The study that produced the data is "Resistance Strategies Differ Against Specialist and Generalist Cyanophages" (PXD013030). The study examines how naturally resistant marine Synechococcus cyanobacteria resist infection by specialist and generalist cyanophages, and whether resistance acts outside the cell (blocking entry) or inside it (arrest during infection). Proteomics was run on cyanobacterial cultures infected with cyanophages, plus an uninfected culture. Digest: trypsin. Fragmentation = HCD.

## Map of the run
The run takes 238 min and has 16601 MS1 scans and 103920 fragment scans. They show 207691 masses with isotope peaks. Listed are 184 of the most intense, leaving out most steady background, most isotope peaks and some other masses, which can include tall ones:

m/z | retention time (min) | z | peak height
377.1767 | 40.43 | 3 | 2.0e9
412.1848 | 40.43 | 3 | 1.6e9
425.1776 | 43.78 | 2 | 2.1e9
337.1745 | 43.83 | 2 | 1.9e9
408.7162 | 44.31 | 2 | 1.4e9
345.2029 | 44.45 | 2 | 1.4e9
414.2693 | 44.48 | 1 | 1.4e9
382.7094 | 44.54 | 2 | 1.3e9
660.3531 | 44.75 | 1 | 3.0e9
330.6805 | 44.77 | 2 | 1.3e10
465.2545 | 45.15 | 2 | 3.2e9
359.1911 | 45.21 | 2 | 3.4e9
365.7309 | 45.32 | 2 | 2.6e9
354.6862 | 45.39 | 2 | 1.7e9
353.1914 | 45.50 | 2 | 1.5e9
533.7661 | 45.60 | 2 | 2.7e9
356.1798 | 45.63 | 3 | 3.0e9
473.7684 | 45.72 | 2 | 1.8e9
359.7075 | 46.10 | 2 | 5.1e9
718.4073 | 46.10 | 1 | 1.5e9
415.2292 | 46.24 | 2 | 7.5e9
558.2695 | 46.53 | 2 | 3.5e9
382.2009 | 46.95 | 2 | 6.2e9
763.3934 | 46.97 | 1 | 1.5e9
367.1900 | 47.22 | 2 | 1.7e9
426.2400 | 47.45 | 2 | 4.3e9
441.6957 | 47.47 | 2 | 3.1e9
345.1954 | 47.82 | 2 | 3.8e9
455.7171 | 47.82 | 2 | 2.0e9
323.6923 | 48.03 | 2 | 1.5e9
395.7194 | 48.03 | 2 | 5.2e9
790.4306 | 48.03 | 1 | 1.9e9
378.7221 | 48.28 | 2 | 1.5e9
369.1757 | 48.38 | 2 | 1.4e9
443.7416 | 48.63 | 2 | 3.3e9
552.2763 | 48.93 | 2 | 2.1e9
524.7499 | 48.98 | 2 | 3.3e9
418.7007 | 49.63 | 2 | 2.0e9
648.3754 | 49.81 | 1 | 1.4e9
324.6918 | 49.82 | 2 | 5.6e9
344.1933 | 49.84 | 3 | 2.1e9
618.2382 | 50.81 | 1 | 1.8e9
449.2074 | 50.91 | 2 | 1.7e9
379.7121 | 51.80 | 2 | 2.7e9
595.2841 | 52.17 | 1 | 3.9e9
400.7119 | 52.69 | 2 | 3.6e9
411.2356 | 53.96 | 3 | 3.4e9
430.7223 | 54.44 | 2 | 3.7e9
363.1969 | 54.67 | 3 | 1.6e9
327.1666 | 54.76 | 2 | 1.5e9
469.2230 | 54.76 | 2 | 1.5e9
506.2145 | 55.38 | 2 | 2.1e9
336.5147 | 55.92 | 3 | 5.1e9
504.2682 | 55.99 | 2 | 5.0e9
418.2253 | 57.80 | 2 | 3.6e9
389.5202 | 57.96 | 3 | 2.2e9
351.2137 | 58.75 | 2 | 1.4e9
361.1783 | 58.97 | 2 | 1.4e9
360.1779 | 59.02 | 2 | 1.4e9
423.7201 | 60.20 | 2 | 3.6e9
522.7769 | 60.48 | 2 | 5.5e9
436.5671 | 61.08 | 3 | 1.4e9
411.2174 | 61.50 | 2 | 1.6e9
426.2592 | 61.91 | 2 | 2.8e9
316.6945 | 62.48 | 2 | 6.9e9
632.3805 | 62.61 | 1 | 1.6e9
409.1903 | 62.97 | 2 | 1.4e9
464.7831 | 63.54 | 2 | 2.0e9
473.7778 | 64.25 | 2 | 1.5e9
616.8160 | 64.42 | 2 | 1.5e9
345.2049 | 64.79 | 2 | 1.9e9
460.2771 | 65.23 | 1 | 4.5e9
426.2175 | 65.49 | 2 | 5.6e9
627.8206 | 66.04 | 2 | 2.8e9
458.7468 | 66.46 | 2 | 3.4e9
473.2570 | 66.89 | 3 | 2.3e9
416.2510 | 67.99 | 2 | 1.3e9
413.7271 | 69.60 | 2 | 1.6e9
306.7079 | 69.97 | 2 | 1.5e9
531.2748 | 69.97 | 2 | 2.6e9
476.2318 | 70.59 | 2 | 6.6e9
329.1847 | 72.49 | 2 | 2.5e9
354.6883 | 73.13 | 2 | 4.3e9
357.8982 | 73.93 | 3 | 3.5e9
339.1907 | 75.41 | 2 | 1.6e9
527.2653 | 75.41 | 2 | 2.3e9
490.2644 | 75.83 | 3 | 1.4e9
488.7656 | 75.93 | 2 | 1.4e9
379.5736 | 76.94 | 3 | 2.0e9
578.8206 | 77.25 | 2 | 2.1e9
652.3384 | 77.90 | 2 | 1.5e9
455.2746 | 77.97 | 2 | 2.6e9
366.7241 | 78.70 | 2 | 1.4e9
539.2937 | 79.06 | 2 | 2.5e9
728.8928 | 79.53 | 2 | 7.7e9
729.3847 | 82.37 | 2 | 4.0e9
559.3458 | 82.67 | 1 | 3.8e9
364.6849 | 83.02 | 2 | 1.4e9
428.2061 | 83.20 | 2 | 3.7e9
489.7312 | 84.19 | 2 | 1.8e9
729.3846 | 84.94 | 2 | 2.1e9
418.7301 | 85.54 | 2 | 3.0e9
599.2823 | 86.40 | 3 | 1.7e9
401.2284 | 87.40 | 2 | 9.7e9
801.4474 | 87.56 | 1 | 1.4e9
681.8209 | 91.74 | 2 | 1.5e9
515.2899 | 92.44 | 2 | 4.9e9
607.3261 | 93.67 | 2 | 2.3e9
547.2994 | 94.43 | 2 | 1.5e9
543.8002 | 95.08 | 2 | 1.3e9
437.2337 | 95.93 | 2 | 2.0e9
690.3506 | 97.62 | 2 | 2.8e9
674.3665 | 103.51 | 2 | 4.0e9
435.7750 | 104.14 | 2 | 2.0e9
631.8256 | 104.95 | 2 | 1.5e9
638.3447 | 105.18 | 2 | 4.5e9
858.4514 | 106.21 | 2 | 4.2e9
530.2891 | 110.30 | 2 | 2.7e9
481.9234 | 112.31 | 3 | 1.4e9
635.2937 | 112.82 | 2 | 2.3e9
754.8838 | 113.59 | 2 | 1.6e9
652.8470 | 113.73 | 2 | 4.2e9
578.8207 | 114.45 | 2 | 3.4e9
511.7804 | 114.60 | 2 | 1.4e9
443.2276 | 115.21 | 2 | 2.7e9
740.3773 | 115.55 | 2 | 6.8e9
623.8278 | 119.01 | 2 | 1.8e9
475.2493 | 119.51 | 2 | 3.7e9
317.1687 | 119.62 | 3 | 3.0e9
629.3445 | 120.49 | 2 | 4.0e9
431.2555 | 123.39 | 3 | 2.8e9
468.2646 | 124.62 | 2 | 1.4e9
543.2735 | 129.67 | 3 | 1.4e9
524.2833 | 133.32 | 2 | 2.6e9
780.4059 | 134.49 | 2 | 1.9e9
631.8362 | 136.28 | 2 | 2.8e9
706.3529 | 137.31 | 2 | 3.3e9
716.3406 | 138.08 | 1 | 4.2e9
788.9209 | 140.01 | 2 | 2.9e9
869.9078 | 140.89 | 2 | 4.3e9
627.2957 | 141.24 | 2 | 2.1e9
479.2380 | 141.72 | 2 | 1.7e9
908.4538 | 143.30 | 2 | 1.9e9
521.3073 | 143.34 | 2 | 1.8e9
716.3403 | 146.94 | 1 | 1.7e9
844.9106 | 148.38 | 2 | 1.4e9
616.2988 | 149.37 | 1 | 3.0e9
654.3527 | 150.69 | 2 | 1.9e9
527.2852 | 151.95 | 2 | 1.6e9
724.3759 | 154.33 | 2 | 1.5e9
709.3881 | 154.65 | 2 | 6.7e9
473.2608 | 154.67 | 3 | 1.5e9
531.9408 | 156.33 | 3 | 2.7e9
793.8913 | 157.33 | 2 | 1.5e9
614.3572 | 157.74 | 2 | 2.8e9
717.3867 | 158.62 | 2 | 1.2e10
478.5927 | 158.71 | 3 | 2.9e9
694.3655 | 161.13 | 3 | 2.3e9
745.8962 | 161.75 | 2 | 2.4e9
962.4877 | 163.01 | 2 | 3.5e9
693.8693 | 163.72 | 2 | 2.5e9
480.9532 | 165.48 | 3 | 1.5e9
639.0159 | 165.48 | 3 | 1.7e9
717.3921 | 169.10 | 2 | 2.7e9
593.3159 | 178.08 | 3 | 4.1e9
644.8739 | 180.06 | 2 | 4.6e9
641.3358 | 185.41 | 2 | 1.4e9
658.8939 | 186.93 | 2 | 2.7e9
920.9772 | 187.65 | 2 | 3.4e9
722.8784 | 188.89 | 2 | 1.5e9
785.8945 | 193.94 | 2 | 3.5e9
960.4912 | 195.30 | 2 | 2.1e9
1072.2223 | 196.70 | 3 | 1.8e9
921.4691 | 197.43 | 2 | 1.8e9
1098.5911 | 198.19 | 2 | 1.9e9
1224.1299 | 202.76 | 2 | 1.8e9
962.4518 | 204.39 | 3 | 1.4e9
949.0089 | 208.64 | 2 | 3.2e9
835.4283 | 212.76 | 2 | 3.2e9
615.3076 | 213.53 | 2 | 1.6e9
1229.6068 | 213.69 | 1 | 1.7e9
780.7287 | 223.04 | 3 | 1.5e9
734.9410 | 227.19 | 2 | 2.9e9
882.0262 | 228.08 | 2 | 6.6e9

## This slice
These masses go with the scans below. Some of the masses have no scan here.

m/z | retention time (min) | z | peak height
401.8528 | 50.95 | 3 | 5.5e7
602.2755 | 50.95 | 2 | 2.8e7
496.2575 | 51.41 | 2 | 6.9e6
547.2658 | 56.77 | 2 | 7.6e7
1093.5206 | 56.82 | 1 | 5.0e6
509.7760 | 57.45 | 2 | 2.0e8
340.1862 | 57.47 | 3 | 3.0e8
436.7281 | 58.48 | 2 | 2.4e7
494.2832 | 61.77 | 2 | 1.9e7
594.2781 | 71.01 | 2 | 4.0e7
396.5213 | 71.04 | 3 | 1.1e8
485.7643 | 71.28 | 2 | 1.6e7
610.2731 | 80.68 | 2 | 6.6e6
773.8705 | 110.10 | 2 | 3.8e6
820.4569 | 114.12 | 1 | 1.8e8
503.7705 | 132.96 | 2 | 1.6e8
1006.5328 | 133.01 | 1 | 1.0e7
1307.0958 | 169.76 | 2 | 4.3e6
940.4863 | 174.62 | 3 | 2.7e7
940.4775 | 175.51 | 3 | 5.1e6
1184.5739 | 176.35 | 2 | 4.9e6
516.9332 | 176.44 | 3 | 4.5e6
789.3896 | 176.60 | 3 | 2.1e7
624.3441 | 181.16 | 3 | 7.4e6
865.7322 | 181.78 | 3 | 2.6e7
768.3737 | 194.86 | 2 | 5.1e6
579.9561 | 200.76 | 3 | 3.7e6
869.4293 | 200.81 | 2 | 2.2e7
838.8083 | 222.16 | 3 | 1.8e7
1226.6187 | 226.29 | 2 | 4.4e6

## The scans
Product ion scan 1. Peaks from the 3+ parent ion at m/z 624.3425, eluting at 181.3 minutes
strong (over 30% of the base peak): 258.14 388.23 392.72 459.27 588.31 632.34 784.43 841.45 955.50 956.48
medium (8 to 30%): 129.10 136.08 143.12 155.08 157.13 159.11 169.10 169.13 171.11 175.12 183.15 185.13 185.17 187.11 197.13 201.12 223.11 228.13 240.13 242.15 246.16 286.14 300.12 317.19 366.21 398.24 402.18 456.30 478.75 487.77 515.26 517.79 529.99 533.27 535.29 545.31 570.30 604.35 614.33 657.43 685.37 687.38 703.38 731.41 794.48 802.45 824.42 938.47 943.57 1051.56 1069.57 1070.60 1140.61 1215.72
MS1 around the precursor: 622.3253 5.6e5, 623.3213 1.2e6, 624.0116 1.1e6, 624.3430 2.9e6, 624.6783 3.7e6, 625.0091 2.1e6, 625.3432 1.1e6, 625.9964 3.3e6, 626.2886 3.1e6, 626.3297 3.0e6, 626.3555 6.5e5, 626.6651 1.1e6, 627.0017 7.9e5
Likeliest peptide: VSAFGGIVAIN[Deamidated]GPVEAAAAR
Confidence: 0.99
Other contenders: n/a
Annotation: {"175.12": "y_1", "246.16": "y_2", "317.19": "y_3", "388.23": "y_4", "459.27": "y_5", "588.31": "y_6", "687.38": "y_7", "784.43": "y_8", "392.72": "y_8 2+", "841.45": "y_9", "956.48": "y_10", "478.75": "y_10 2+", "1069.57": "y_11", "535.29": "y_11 2+", "1140.61": "y_12", "187.11": "b_2", "258.14": "b_3", "632.34": "b_7", "731.41": "b_8", "802.45": "b_9", "570.30": "y_6-H2O", "824.42": "y_9-NH3", "938.47": "y_10-H2O", "1051.56": "y_11-H2O", "169.10": "b_2-H2O", "240.13": "b_3-H2O", "614.33": "b_7-H2O", "159.11": "a_2", "604.35": "a_7", "143.12": "internal-GI-CO", "155.08": "internal-GP", "157.13": "internal-AI-CO", "169.13": "internal-PV-CO", "171.11": "internal-GI", "185.13": "internal-AI", "197.13": "internal-PV", "228.13": "internal-GGI", "286.14": "internal-IN[Deamidated]G"}

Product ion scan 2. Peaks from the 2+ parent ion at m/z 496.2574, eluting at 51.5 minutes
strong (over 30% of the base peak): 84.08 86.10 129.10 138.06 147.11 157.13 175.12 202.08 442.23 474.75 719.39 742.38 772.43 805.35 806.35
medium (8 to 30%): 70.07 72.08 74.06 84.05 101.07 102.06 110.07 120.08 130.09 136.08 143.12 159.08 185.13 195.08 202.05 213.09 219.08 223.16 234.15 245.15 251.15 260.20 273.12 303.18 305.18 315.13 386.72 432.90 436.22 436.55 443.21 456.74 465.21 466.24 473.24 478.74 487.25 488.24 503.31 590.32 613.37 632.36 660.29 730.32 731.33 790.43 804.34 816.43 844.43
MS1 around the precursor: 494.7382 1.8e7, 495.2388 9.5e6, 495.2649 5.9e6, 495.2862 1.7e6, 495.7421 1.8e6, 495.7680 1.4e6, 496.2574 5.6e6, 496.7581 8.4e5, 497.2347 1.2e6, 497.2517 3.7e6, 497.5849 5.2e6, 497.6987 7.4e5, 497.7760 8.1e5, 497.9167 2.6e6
Likeliest peptide: SNASEVVASK
Confidence: 0.99
Other contenders: n/a
Annotation: {"147.11": "y_1", "234.15": "y_2", "305.18": "y_3", "503.31": "y_5", "632.36": "y_6", "719.39": "y_7", "790.43": "y_8", "202.08": "b_2", "273.12": "b_3", "129.10": "y_1-H2O", "130.09": "y_1-NH3", "772.43": "y_8-H2O", "386.72": "y_8-H2O 2+", "487.25": "parent-H2O 2+", "72.08": "imm V", "84.05": "imm E-H2O", "84.08": "imm K-NH3", "102.06": "imm E"}

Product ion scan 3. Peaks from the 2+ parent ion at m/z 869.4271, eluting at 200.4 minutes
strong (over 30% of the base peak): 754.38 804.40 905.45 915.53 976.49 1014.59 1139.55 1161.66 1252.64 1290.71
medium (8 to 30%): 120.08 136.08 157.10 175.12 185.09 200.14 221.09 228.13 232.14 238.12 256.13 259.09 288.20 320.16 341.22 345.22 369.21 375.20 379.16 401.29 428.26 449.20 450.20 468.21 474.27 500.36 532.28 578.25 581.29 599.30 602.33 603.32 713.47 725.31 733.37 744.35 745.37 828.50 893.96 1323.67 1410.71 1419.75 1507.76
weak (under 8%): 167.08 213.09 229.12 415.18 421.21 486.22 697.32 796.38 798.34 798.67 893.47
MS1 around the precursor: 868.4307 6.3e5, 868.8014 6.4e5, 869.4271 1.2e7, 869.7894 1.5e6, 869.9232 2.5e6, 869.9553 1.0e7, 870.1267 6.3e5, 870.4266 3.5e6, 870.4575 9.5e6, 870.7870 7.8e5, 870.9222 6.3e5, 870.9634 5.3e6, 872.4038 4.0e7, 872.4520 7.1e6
Likeliest peptide: ETPSALYATAMQELGR
Confidence: 0.99
Other contenders: n/a
Annotation: {"175.12": "y_1", "232.14": "y_2", "345.22": "y_3", "474.27": "y_4", "602.33": "y_5", "733.37": "y_6", "804.40": "y_7", "905.45": "y_8", "976.49": "y_9", "1139.55": "y_10", "1252.64": "y_11", "1323.67": "y_12", "1410.71": "y_13", "1507.76": "y_14", "754.38": "y_14 2+", "415.18": "b_4", "486.22": "b_5", "599.30": "b_6", "745.37": "y_14-H2O 2+", "213.09": "b_2-H2O", "468.21": "b_5-H2O", "581.29": "b_6-H2O", "744.35": "b_7-H2O", "157.10": "internal-PS-CO", "167.08": "internal-PS-H2O", "185.09": "internal-PS", "238.12": "internal-PSA-H2O", "256.13": "internal-PSA", "369.21": "internal-PSAL", "532.28": "internal-PSALY", "603.32": "internal-PSALYA", "136.08": "imm Y"}
Likely interfering peptide: YGVEEFVSDNVVILR, 2+, precursor 869.96. Ions: b_2 221.09, y_2 288.20, b_3 320.16, y_3 401.29, b_4 449.20, y_4 500.36, b_5 578.25, y_6 713.47, b_6 725.31, y_7 828.50, y_8 915.53, y_9 1014.59, y_10 1161.66, y_11 1290.71, y_12 1419.75

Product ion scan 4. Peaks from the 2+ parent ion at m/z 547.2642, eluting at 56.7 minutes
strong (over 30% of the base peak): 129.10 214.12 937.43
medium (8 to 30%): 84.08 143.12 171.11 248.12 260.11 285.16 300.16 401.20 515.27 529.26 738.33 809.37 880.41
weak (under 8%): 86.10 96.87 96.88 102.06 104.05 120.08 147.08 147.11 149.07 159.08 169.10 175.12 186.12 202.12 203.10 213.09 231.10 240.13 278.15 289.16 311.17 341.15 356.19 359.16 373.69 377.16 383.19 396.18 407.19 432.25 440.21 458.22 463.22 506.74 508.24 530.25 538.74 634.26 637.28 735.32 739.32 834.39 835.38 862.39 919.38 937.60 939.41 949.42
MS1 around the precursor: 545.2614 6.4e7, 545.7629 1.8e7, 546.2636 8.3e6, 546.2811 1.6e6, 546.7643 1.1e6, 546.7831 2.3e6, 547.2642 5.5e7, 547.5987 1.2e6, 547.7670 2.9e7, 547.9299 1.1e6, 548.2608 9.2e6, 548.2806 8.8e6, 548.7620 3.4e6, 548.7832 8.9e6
Likeliest peptide: [Carbamidomethyl]-VGAATETEMK
Confidence: 0.85
Other contenders: n/a
Annotation: {"147.11": "y_1", "278.15": "y_2", "407.19": "y_3", "508.24": "y_4", "637.28": "y_5", "738.33": "y_6", "809.37": "y_7", "880.41": "y_8", "937.43": "y_9", "214.12": "b_2", "285.16": "b_3", "862.39": "y_8-H2O", "129.10": "a_1", "186.12": "a_2", "203.10": "internal-TE-CO", "213.09": "internal-TE-H2O", "231.10": "internal-TE", "84.08": "imm K-NH3", "102.06": "imm E", "104.05": "imm M"}

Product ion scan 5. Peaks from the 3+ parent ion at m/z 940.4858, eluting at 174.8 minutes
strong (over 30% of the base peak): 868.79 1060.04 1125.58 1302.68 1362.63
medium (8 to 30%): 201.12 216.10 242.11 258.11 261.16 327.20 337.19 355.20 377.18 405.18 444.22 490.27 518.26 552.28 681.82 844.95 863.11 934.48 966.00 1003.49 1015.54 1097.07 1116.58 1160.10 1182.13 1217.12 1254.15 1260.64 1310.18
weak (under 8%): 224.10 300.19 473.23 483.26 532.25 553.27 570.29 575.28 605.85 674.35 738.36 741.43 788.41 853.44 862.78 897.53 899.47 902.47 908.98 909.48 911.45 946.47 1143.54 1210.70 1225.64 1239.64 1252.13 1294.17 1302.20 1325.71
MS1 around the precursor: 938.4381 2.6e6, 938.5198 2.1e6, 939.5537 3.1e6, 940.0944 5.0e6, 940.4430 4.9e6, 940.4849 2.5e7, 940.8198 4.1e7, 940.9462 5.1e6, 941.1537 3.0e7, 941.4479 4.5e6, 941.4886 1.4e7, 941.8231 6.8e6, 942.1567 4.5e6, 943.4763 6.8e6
Likeliest peptide: not identified

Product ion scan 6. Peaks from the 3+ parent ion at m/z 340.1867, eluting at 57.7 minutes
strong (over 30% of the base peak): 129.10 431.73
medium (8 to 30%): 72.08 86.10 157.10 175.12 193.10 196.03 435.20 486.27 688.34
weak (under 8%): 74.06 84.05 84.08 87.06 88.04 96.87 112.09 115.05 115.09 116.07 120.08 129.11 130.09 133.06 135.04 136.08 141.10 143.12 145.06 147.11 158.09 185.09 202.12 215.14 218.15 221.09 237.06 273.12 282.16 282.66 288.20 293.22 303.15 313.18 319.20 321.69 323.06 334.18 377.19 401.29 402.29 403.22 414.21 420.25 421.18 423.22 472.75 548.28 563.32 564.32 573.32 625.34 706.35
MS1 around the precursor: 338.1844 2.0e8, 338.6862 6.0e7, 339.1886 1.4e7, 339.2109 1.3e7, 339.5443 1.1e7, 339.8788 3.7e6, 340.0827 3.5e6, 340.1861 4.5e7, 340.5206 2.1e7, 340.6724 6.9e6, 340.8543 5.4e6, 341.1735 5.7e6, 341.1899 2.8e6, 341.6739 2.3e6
Likeliest peptide: GVGYRPVDR
Confidence: 0.99
Other contenders: n/a
Annotation: {"175.12": "y_1", "486.27": "y_4", "321.69": "y_5 2+", "403.22": "y_6 2+", "431.73": "y_7 2+", "157.10": "b_2", "158.09": "y_1-NH3", "273.12": "y_2-NH3", "625.34": "y_5-NH3", "313.18": "y_5-NH3 2+", "423.22": "y_7-NH3 2+", "472.75": "y_8-NH3 2+", "414.21": "b_8-NH3 2+", "129.10": "a_2", "334.18": "parent-H2O 3+", "193.10": "internal-GY-CO", "221.09": "internal-GY", "377.19": "internal-GYR", "72.08": "imm V", "88.04": "imm D", "112.09": "imm R-NH3", "136.08": "imm Y"}

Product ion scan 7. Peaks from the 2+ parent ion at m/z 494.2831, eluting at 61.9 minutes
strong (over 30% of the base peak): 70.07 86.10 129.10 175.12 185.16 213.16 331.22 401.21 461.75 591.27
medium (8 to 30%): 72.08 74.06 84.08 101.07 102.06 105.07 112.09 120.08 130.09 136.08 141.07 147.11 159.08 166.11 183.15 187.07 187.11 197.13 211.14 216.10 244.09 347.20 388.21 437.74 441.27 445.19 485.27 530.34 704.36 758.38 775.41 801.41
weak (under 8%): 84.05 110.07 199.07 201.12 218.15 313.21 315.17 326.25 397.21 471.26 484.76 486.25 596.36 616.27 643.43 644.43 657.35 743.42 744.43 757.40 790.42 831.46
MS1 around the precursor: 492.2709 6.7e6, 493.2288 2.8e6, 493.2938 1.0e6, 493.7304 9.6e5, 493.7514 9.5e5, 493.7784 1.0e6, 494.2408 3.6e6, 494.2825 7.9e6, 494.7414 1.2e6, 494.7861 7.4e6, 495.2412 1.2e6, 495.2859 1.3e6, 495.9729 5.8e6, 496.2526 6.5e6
Likeliest peptide: LVLSEDRR
Confidence: 0.95
Other contenders: n/a
Annotation: {"175.12": "y_1", "331.22": "y_2", "775.41": "y_6", "388.21": "y_6 2+", "437.74": "y_7 2+", "213.16": "b_2", "326.25": "b_3", "657.35": "b_6", "313.21": "y_2-H2O", "757.40": "y_6-H2O", "758.38": "y_6-NH3", "185.16": "a_2", "485.27": "parent-H2O 2+", "445.19": "internal-LSED", "72.08": "imm V", "84.05": "imm E-H2O", "86.10": "imm L/I", "102.06": "imm E", "112.09": "imm R-NH3"}
Likely interfering peptide: GEPLEDTAR, 2+, precursor 494.24. Ions: b_2 187.07, y_3 347.20, b_4 397.21, y_5 591.27, y_6 704.36, y_7 801.41

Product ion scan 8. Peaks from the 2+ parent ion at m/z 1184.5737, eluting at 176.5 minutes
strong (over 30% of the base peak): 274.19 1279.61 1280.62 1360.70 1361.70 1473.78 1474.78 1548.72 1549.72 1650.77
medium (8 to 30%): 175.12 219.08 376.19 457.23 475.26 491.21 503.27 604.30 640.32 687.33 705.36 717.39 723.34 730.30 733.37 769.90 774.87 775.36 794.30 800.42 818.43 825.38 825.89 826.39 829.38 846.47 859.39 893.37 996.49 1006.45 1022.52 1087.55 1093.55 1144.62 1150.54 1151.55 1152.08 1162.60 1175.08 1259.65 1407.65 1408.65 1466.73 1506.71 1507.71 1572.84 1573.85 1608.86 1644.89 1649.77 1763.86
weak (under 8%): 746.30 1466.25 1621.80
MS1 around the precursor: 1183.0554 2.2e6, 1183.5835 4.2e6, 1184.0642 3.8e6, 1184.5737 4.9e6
Likeliest peptide: LFDVEITPGDGEAPVWHNDVR at M+2
Confidence: 0.99
Other contenders: n/a
Annotation: {"175.12": "y_1", "274.19": "y_2", "640.32": "y_5", "826.39": "y_6", "1022.52": "y_8", "1093.55": "y_9", "1279.61": "y_11", "1548.72": "y_14", "774.87": "y_14 2+", "1649.77": "y_15", "825.38": "y_15 2+", "376.19": "b_3", "475.26": "b_4", "604.30": "b_5", "717.39": "b_6", "818.43": "b_7", "1087.55": "b_10", "800.42": "b_7-H2O", "1175.08": "parent-NH3 2+", "457.23": "internal-DVEI", "491.21": "internal-FDVE", "775.36": "y_14 2+ isotope", "825.89": "y_15 2+ isotope", "1280.62": "y_11 isotope", "1549.72": "y_14 isotope", "1650.77": "y_15 isotope"}

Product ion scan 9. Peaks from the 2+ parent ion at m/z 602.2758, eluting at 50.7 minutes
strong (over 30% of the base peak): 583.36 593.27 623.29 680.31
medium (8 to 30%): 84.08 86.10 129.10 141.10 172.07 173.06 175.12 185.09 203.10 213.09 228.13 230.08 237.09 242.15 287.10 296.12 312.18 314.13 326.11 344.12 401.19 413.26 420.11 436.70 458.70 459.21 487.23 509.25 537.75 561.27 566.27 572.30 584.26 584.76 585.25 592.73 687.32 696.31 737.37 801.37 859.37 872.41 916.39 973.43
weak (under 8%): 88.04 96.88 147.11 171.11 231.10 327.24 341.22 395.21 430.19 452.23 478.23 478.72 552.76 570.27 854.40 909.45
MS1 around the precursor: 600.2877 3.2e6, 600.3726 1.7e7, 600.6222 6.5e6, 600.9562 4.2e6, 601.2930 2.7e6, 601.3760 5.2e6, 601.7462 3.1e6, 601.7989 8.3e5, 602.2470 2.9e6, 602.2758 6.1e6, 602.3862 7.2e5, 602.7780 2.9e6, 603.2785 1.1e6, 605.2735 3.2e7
Likeliest peptide: ETTANDLM[Oxidation]HR
Confidence: 0.99
Other contenders: n/a
Annotation: {"175.12": "y_1", "312.18": "y_2", "459.21": "y_3", "572.30": "y_4", "687.32": "y_5", "801.37": "y_6", "401.19": "y_6 2+", "872.41": "y_7", "436.70": "y_7 2+", "487.23": "y_8 2+", "537.75": "y_9 2+", "231.10": "b_2", "737.37": "y_6-CH4SO", "854.40": "y_7-H2O", "909.45": "y_8-CH4SO", "478.23": "y_8-H2O 2+", "478.72": "y_8-NH3 2+", "213.09": "b_2-H2O", "314.13": "b_3-H2O", "203.10": "a_2", "570.27": "parent-CH4SO 2+", "593.27": "parent-H2O 2+", "86.10": "imm L/I", "88.04": "imm D"}

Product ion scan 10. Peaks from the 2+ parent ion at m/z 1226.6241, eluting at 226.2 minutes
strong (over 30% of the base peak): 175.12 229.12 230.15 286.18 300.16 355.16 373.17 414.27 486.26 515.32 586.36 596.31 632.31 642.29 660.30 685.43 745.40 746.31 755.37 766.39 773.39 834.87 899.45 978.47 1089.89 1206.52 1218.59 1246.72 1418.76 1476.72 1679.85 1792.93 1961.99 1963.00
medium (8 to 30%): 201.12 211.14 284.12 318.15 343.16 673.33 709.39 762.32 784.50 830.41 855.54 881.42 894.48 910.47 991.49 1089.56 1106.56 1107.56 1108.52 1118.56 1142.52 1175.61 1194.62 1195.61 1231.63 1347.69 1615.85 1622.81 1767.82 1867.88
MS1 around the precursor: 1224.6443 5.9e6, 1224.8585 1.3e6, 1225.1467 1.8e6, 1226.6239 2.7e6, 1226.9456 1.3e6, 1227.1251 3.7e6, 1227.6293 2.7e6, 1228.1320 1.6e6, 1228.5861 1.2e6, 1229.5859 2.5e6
Likeliest peptide: GEGVM[Oxidation]GLLGGM[Oxidation]GDPFFAVVATKPLG
Confidence: 0.99
Other contenders: n/a
Annotation: {"286.18": "y_3", "414.27": "y_4", "515.32": "y_5", "586.36": "y_6", "685.43": "y_7", "784.50": "y_8", "855.54": "y_9", "1246.72": "y_12", "1418.76": "y_14", "1622.81": "y_16", "1679.85": "y_17", "1792.93": "y_18", "343.16": "b_4", "660.30": "b_7", "773.39": "b_8", "830.41": "b_9", "1206.52": "b_13", "1767.82": "b_18", "1615.85": "y_17-CH4SO", "596.31": "b_7-CH4SO", "642.29": "b_7-H2O", "709.39": "b_8-CH4SO", "755.37": "b_8-H2O", "1142.52": "b_13-CH4SO", "632.31": "a_7", "745.40": "a_8", "1194.62": "parent-CH4SO 2+", "211.14": "internal-PL", "230.15": "internal-TK", "318.15": "internal-M[Oxidation]GL"}

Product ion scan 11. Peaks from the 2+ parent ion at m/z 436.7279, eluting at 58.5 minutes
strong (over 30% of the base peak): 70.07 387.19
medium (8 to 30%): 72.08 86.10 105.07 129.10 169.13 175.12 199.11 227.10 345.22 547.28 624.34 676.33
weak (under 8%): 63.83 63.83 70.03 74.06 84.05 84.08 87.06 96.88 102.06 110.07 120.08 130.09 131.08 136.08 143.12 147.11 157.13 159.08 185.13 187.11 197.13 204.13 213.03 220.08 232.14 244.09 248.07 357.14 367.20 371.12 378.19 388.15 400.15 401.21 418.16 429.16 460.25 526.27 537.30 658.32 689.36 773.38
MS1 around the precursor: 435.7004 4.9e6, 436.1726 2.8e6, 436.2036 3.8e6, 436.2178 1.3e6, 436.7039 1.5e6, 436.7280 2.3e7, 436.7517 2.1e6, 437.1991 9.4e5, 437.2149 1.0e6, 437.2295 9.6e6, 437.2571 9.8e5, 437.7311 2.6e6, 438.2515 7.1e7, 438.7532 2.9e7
Likeliest peptide: VPESDIGR
Confidence: 0.99
Other contenders: n/a
Annotation: {"175.12": "y_1", "232.14": "y_2", "345.22": "y_3", "460.25": "y_4", "547.28": "y_5", "676.33": "y_6", "773.38": "y_7", "387.19": "y_7 2+", "197.13": "b_2", "658.32": "y_6-H2O", "378.19": "y_7-H2O 2+", "169.13": "a_2", "199.11": "internal-PE-CO", "227.10": "internal-PE", "429.16": "internal-PESD", "70.07": "imm P", "72.08": "imm V", "84.05": "imm E-H2O", "86.10": "imm L/I", "102.06": "imm E"}

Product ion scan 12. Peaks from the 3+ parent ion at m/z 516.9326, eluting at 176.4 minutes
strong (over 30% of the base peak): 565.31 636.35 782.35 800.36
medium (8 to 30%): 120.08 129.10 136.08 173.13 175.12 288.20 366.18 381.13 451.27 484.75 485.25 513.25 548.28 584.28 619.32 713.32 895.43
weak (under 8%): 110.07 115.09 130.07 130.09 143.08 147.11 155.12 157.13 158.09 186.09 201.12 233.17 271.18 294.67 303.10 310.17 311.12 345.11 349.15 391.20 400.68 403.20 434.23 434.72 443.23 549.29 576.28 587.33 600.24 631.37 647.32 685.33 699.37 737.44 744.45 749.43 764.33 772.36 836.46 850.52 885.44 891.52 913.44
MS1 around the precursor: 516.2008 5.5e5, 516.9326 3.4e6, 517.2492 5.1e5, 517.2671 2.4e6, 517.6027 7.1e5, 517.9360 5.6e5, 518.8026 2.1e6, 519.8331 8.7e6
Likeliest peptide: LDHFAESIANYLR
Confidence: 0.99
Other contenders: n/a
Annotation: {"175.12": "y_1", "288.20": "y_2", "451.27": "y_3", "565.31": "y_4", "636.35": "y_5", "749.43": "y_6", "836.46": "y_7", "366.18": "b_3", "513.25": "b_4", "584.28": "b_5", "713.32": "b_6", "800.36": "b_7", "400.68": "b_7 2+", "913.44": "b_8", "158.09": "y_1-NH3", "271.18": "y_2-NH3", "548.28": "y_4-NH3", "619.32": "y_5-NH3", "782.35": "b_7-H2O", "895.43": "b_8-H2O", "201.12": "a_2", "485.25": "a_4", "685.33": "a_6", "772.36": "a_7", "885.44": "a_8", "186.09": "internal-AN", "349.15": "internal-ANY", "391.20": "internal-NYL", "110.07": "imm H", "120.08": "imm F", "136.08": "imm Y"}

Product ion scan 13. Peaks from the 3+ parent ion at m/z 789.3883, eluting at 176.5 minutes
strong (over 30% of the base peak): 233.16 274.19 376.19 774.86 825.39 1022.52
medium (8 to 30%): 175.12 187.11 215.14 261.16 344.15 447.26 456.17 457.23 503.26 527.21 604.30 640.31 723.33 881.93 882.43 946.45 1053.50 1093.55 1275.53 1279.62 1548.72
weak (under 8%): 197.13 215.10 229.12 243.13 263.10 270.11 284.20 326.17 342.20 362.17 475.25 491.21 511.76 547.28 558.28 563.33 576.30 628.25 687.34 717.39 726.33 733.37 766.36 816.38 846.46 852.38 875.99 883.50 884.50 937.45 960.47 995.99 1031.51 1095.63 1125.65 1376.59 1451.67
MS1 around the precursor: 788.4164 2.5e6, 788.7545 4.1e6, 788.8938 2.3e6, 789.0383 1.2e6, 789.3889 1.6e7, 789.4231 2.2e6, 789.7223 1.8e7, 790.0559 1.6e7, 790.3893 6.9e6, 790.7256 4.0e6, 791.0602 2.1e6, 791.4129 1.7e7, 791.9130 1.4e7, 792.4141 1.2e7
Likeliest peptide: LFDVEITPGDGEAPVWHNDVR
Confidence: 0.99
Other contenders: n/a
Annotation: {"175.12": "y_1", "274.19": "y_2", "503.26": "y_4", "640.31": "y_5", "1022.52": "y_8", "511.76": "y_8 2+", "1093.55": "y_9", "547.28": "y_9 2+", "1279.62": "y_11", "1451.67": "y_13", "726.33": "y_13 2+", "1548.72": "y_14", "774.86": "y_14 2+", "825.39": "y_15 2+", "881.93": "y_16 2+", "946.45": "y_17 2+", "995.99": "y_18 2+", "1053.50": "y_19 2+", "261.16": "b_2", "376.19": "b_3", "475.25": "b_4", "604.30": "b_5", "717.39": "b_6", "816.38": "y_15-H2O 2+", "937.45": "y_17-H2O 2+", "233.16": "a_2", "447.26": "a_4", "576.30": "a_5", "187.11": "internal-DV-CO", "197.13": "internal-PV", "215.10": "internal-DV", "215.14": "internal-IT", "229.12": "internal-VE", "243.13": "internal-EI", "263.10": "internal-FD", "270.11": "internal-PGD", "342.20": "internal-VEI", "344.15": "internal-DVE", "362.17": "internal-FDV", "456.17": "internal-PGDGE", "457.23": "internal-DVEI", "491.21": "internal-FDVE", "527.21": "internal-PGDGEA", "882.43": "y_16 2+ isotope"}

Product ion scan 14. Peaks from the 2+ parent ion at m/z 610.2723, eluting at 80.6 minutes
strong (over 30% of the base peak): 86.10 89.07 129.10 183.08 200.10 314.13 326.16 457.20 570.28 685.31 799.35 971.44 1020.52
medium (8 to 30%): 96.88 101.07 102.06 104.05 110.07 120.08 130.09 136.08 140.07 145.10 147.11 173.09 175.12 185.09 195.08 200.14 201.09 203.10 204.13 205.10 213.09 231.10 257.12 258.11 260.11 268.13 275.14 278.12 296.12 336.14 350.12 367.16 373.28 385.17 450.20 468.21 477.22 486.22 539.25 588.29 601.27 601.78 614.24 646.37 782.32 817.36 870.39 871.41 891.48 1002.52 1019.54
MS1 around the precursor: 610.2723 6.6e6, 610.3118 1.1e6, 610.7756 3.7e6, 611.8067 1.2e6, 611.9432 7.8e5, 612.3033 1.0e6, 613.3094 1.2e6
Likeliest peptide: ETTANDLM[Dioxidation]HR
Confidence: 0.40
Other contenders: n/a
Annotation: {"175.12": "y_1", "588.29": "y_4", "817.36": "y_6", "231.10": "b_2", "457.20": "y_3-H2O", "570.28": "y_4-H2O", "685.31": "y_5-H2O", "799.35": "y_6-H2O", "870.39": "y_7-H2O", "971.44": "y_8-H2O", "486.22": "y_8-H2O 2+", "213.09": "b_2-H2O", "314.13": "b_3-H2O", "385.17": "b_4-H2O", "614.24": "b_6-H2O", "102.06": "a_1", "203.10": "a_2", "601.27": "parent-H2O 2+", "86.10": "imm L/I", "104.05": "imm M", "110.07": "imm H"}

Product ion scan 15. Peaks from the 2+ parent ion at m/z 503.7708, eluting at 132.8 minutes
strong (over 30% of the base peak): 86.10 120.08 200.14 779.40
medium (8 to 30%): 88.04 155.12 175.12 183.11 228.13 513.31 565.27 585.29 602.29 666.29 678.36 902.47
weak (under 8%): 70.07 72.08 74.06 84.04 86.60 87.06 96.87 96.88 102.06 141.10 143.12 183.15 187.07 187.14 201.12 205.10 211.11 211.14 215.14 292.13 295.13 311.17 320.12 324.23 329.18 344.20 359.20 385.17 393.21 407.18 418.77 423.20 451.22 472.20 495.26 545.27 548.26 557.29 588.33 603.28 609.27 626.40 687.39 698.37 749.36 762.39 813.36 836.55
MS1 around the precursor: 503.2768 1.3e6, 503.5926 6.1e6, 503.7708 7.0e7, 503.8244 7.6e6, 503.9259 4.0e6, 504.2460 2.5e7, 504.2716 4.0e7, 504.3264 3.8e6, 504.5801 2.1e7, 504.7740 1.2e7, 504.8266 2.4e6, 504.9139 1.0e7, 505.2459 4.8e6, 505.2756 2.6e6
Likeliest peptide: NITLNFER
Confidence: 0.99
Other contenders: n/a
Annotation: {"175.12": "y_1", "565.27": "y_4", "678.36": "y_5", "779.40": "y_6", "228.13": "b_2", "329.18": "b_3", "211.11": "b_2-NH3", "311.17": "b_3-H2O", "87.06": "a_1", "200.14": "a_2", "495.26": "parent-NH3 2+", "187.14": "internal-IT-CO", "215.14": "internal-IT", "74.06": "imm T", "84.04": "imm E-H2O", "86.10": "imm L/I", "102.06": "imm E", "120.08": "imm F"}

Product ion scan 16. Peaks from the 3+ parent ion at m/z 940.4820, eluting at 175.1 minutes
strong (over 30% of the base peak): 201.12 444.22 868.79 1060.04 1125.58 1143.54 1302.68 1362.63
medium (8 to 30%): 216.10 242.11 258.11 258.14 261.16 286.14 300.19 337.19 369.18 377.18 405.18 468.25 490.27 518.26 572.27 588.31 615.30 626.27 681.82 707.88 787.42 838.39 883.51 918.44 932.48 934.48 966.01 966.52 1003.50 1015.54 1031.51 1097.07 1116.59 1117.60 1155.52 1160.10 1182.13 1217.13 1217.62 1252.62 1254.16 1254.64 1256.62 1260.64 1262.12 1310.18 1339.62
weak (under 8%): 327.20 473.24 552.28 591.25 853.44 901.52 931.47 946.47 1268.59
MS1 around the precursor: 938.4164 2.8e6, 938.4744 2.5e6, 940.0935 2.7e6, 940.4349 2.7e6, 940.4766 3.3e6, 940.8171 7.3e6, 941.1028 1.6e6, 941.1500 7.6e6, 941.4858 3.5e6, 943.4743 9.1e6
Likeliest peptide: SIVSNSIINADAEARYLSP[Oxidation]GELDQIK
Confidence: 0.30
Other contenders: n/a
Annotation: {"853.44": "y_15 2+", "946.47": "y_17 2+", "1003.50": "y_18 2+", "1060.04": "y_19 2+", "1116.59": "y_20 2+", "1160.10": "y_21 2+", "1217.13": "y_22 2+", "1260.64": "y_23 2+", "1310.18": "y_24 2+", "201.12": "b_2", "300.19": "b_3", "588.31": "b_6", "934.48": "parent-H2O 3+"}

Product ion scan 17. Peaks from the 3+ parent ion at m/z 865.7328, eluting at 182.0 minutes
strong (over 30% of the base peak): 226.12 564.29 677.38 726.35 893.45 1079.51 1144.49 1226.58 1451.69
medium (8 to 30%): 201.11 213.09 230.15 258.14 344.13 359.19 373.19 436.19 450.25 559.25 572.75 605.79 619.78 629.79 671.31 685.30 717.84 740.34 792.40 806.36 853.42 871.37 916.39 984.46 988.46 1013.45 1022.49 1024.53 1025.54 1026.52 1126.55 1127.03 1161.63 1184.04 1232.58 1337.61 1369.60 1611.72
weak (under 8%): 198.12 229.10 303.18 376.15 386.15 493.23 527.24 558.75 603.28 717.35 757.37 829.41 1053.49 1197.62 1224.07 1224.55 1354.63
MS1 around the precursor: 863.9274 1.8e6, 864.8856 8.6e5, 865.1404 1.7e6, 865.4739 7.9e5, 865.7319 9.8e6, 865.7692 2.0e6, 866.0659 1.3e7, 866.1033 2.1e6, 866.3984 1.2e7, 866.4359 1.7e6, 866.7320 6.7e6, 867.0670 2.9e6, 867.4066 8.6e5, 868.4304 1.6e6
Likeliest peptide: MPDYINHIC[Carbamidomethyl]PQFGETDINFQR
Confidence: 0.99
Other contenders: n/a
Annotation: {"303.18": "y_2", "450.25": "y_3", "564.29": "y_4", "677.38": "y_5", "792.40": "y_6", "893.45": "y_7", "1022.49": "y_8", "1079.51": "y_9", "1226.58": "y_10", "1354.63": "y_11", "1451.69": "y_12", "726.35": "y_12 2+", "1611.72": "y_13", "806.36": "y_13 2+", "988.46": "y_16 2+", "1184.04": "y_19 2+", "1232.58": "y_20 2+", "229.10": "b_2", "344.13": "b_3", "871.37": "b_7", "436.19": "b_7 2+", "984.46": "b_8", "1144.49": "b_9", "572.75": "b_9 2+", "1369.60": "b_11", "685.30": "b_11 2+", "1337.61": "y_11-NH3", "717.35": "y_12-H2O 2+", "717.84": "y_12-NH3 2+", "201.11": "a_2", "198.12": "internal-PQ-CO", "213.09": "internal-PD", "226.12": "internal-PQ", "373.19": "internal-PQF", "376.15": "internal-PDY", "386.15": "internal-C[Carbamidomethyl]PQ", "559.25": "internal-PQFGE", "603.28": "internal-PDYIN", "740.34": "internal-PDYINH"}

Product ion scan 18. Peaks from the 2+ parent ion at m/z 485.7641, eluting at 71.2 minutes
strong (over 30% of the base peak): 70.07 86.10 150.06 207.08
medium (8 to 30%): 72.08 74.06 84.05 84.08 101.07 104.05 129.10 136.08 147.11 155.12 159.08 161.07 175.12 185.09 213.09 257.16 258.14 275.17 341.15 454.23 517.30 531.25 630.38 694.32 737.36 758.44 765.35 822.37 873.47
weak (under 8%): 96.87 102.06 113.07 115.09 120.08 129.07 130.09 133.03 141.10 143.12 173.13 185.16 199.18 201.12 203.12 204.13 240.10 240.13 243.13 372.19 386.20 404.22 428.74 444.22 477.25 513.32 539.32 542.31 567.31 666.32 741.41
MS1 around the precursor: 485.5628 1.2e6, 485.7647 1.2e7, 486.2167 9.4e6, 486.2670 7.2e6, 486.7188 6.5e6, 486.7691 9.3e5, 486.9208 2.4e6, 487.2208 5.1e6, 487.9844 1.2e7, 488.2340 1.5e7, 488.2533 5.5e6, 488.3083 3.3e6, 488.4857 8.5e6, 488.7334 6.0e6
Likeliest peptide: PDQLLEQK
Confidence: 0.99
Other contenders: n/a
Annotation: {"147.11": "y_1", "275.17": "y_2", "404.22": "y_3", "517.30": "y_4", "630.38": "y_5", "758.44": "y_6", "873.47": "y_7", "213.09": "b_2", "341.15": "b_3", "454.23": "b_4", "567.31": "b_5", "129.10": "y_1-H2O", "130.09": "y_1-NH3", "257.16": "y_2-H2O", "258.14": "y_2-NH3", "386.20": "y_3-H2O", "741.41": "y_6-NH3", "185.09": "a_2", "539.32": "a_5", "477.25": "parent-NH3 2+", "243.13": "internal-LE", "70.07": "imm P", "84.05": "imm E-H2O", "84.08": "imm K-NH3", "86.10": "imm L/I", "101.07": "imm Q", "102.06": "imm E"}

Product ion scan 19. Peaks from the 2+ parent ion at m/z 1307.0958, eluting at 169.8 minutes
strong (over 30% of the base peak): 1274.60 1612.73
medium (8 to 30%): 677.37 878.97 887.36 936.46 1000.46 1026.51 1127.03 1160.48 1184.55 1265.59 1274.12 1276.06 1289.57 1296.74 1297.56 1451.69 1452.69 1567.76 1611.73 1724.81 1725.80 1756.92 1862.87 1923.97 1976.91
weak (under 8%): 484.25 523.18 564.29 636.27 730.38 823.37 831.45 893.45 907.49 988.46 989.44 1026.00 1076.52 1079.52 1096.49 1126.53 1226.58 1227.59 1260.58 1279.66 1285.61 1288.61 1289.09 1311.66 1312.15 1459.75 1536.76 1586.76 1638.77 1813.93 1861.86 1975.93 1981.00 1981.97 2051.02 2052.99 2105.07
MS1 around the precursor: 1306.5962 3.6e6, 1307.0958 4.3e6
Likeliest peptide: M[Oxidation]PDYINHIC[Carbamidomethyl]PQFGETDINFQR at M+2
Confidence: 0.95
Other contenders: n/a
Annotation: {"564.29": "y_4", "677.37": "y_5", "893.45": "y_7", "1079.52": "y_9", "1226.58": "y_10", "1451.69": "y_12", "1611.73": "y_13", "1724.81": "y_14", "1861.86": "y_15", "1975.93": "y_16", "988.46": "y_16 2+", "1126.53": "y_18 2+", "523.18": "b_4", "636.27": "b_5", "887.36": "b_7", "1000.46": "b_8", "1160.48": "b_9", "823.37": "b_7-CH4SO", "936.46": "b_8-CH4SO", "1096.49": "b_9-CH4SO", "1297.56": "parent-NH3 2+", "1127.03": "y_18 2+ isotope", "1227.59": "y_10 isotope", "1452.69": "y_12 isotope", "1612.73": "y_13 isotope", "1725.80": "y_14 isotope", "1862.87": "y_15 isotope"}

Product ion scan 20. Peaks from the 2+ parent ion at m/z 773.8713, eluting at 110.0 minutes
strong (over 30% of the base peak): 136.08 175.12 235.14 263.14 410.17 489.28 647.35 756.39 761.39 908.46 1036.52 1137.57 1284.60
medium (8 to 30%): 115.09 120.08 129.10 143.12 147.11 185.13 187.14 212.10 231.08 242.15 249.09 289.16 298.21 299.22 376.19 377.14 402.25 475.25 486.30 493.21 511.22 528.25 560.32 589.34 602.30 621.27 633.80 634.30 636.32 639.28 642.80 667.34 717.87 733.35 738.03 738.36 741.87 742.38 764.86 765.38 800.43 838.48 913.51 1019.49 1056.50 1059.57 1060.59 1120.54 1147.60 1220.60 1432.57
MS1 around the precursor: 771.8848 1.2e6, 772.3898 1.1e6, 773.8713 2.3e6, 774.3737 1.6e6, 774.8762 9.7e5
Likeliest peptide: YVM[Oxidation]TQFNSASLNR
Confidence: 0.99
Other contenders: n/a
Annotation: {"175.12": "y_1", "289.16": "y_2", "402.25": "y_3", "489.28": "y_4", "560.32": "y_5", "647.35": "y_6", "761.39": "y_7", "908.46": "y_8", "1036.52": "y_9", "1137.57": "y_10", "1284.60": "y_11", "642.80": "y_11 2+", "263.14": "b_2", "410.17": "b_3", "511.22": "b_4", "639.28": "b_5", "1019.49": "y_9-NH3", "1120.54": "y_10-NH3", "1220.60": "y_11-CH4SO", "633.80": "y_11-H2O 2+", "634.30": "y_11-NH3 2+", "493.21": "b_4-H2O", "621.27": "b_5-H2O", "235.14": "a_2", "741.87": "parent-CH4SO 2+", "231.08": "internal-M[Oxidation]T-H2O", "249.09": "internal-M[Oxidation]T", "120.08": "imm F", "136.08": "imm Y"}

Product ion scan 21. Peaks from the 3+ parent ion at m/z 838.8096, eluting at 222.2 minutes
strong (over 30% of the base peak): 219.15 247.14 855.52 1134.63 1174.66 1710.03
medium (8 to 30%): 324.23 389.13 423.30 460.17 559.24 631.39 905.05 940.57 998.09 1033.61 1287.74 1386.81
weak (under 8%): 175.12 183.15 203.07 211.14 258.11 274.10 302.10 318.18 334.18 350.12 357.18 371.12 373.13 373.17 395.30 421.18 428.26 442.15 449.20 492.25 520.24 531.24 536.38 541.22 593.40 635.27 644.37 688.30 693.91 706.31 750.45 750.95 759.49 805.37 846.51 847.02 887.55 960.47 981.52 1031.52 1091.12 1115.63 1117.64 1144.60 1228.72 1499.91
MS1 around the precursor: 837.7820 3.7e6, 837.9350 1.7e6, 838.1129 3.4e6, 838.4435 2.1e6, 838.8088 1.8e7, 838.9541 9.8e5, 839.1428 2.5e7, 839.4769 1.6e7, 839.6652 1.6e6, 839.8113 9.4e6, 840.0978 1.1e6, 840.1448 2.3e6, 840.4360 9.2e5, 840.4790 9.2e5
Likeliest peptide: FVSDADAVPLLVLGTEQKPFLVR
Confidence: 0.90
Other contenders: n/a
Annotation: {"175.12": "y_1", "631.39": "y_5", "759.49": "y_6", "887.55": "y_7", "1117.64": "y_9", "1174.66": "y_10", "1287.74": "y_11", "644.37": "y_11 2+", "1386.81": "y_12", "693.91": "y_12 2+", "750.45": "y_13 2+", "1710.03": "y_15", "855.52": "y_15 2+", "905.05": "y_16 2+", "940.57": "y_17 2+", "998.09": "y_18 2+", "1033.61": "y_19 2+", "1091.12": "y_20 2+", "1134.63": "y_21 2+", "247.14": "b_2", "334.18": "b_3", "449.20": "b_4", "520.24": "b_5", "635.27": "b_6", "706.31": "b_7", "805.37": "b_8", "846.51": "y_15-H2O 2+", "688.30": "b_7-H2O", "219.15": "a_2", "492.25": "a_5", "183.15": "internal-PL-CO", "203.07": "internal-SD", "211.14": "internal-PL", "258.11": "internal-EQ", "274.10": "internal-SDA", "302.10": "internal-DAD", "324.23": "internal-PLL", "357.18": "internal-ADAV", "373.13": "internal-DADA", "373.17": "internal-VSDA", "389.13": "internal-SDAD", "423.30": "internal-VPLL", "536.38": "internal-PLLVL", "593.40": "internal-PLLVLG", "750.95": "y_13 2+ isotope"}

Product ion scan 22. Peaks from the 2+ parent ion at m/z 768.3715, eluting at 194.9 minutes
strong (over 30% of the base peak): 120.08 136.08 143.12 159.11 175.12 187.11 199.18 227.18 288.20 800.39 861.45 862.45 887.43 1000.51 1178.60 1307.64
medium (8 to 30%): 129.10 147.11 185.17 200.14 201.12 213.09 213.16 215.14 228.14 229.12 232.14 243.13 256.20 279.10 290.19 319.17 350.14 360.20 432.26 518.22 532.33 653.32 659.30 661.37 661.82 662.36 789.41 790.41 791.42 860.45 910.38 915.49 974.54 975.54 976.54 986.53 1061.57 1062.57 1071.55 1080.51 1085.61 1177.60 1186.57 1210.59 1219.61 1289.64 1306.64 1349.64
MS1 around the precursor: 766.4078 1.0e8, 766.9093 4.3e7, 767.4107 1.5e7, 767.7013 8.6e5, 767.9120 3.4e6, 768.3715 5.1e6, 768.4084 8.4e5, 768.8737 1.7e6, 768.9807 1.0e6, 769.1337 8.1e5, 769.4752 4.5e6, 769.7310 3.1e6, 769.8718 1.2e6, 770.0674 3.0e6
Likeliest peptide: SVYDALSFSYDLR
Confidence: 0.99
Other contenders: n/a
Annotation: {"175.12": "y_1", "288.20": "y_2", "653.32": "y_5", "800.39": "y_6", "887.43": "y_7", "1000.51": "y_8", "1071.55": "y_9", "1186.57": "y_10", "1349.64": "y_11", "187.11": "b_2", "518.22": "b_5-H2O", "159.11": "a_2", "350.14": "internal-YDA", "120.08": "imm F", "136.08": "imm Y"}

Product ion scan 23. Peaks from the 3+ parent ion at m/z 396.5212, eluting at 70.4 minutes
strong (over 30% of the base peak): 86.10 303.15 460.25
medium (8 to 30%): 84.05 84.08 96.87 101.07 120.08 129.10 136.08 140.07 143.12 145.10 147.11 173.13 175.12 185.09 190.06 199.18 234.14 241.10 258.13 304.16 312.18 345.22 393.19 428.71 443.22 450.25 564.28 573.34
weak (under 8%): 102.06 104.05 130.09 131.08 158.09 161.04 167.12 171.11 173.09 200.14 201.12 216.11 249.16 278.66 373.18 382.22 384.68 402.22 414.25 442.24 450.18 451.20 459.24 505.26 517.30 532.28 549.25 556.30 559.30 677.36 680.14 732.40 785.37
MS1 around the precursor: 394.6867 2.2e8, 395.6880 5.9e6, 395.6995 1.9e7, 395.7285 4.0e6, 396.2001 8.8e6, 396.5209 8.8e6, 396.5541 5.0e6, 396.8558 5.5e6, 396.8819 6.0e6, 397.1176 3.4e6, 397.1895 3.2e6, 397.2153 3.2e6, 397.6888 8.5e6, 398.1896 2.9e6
Against scan 9, the neutral mass is about 16.00 Da lighter. The peaks in common include that scan's y_1 and y_2. Moved by the same mass, divided by the ion's charge: scan 9's y_3 to 443.22, y_4 to 556.30, y_6 to 785.37, y_6 2+ to 393.19, y_7 2+ to 428.71.
Likeliest peptide: ETTANDLMHR
Confidence: 0.99
Other contenders: n/a
Annotation: {"175.12": "y_1", "312.18": "y_2", "443.22": "y_3", "556.30": "y_4", "278.66": "y_4 2+", "785.37": "y_6", "393.19": "y_6 2+", "428.71": "y_7 2+", "158.09": "y_1-NH3", "384.68": "y_6-NH3 2+", "102.06": "a_1", "84.05": "imm E-H2O", "86.10": "imm L/I", "104.05": "imm M"}

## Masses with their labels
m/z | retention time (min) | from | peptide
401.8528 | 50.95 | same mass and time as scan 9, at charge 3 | ETTANDLM[Oxidation]HR
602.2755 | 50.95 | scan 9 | ETTANDLM[Oxidation]HR
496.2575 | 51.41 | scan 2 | SNASEVVASK
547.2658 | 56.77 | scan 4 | [Carbamidomethyl]-VGAATETEMK
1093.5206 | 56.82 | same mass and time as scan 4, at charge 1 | [Carbamidomethyl]-VGAATETEMK
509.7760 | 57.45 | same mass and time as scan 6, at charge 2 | GVGYRPVDR
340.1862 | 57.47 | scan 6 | GVGYRPVDR
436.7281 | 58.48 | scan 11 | VPESDIGR
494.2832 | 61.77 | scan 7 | LVLSEDRR
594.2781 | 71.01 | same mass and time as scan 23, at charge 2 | ETTANDLMHR
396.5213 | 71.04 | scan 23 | ETTANDLMHR
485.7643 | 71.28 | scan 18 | PDQLLEQK
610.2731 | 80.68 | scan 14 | ETTANDLM[Dioxidation]HR (only a guess)
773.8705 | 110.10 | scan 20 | YVM[Oxidation]TQFNSASLNR
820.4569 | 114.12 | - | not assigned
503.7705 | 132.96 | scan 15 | NITLNFER
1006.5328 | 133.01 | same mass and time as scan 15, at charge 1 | NITLNFER
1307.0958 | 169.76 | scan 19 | M[Oxidation]PDYINHIC[Carbamidomethyl]PQFGETDINFQR at M+2
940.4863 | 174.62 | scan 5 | not assigned
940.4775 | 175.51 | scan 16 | SIVSNSIINADAEARYLSP[Oxidation]GELDQIK (only a guess)
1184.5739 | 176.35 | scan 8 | LFDVEITPGDGEAPVWHNDVR at M+2
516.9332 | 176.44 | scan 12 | LDHFAESIANYLR
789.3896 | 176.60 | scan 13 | LFDVEITPGDGEAPVWHNDVR
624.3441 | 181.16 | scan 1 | VSAFGGIVAIN[Deamidated]GPVEAAAAR
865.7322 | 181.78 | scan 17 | MPDYINHIC[Carbamidomethyl]PQFGETDINFQR
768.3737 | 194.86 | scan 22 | SVYDALSFSYDLR
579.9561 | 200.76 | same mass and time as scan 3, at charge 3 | ETPSALYATAMQELGR
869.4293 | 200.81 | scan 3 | ETPSALYATAMQELGR
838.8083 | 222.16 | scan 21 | FVSDADAVPLLVLGTEQKPFLVR
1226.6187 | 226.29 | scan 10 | GEGVM[Oxidation]GLLGGM[Oxidation]GDPFFAVVATKPLG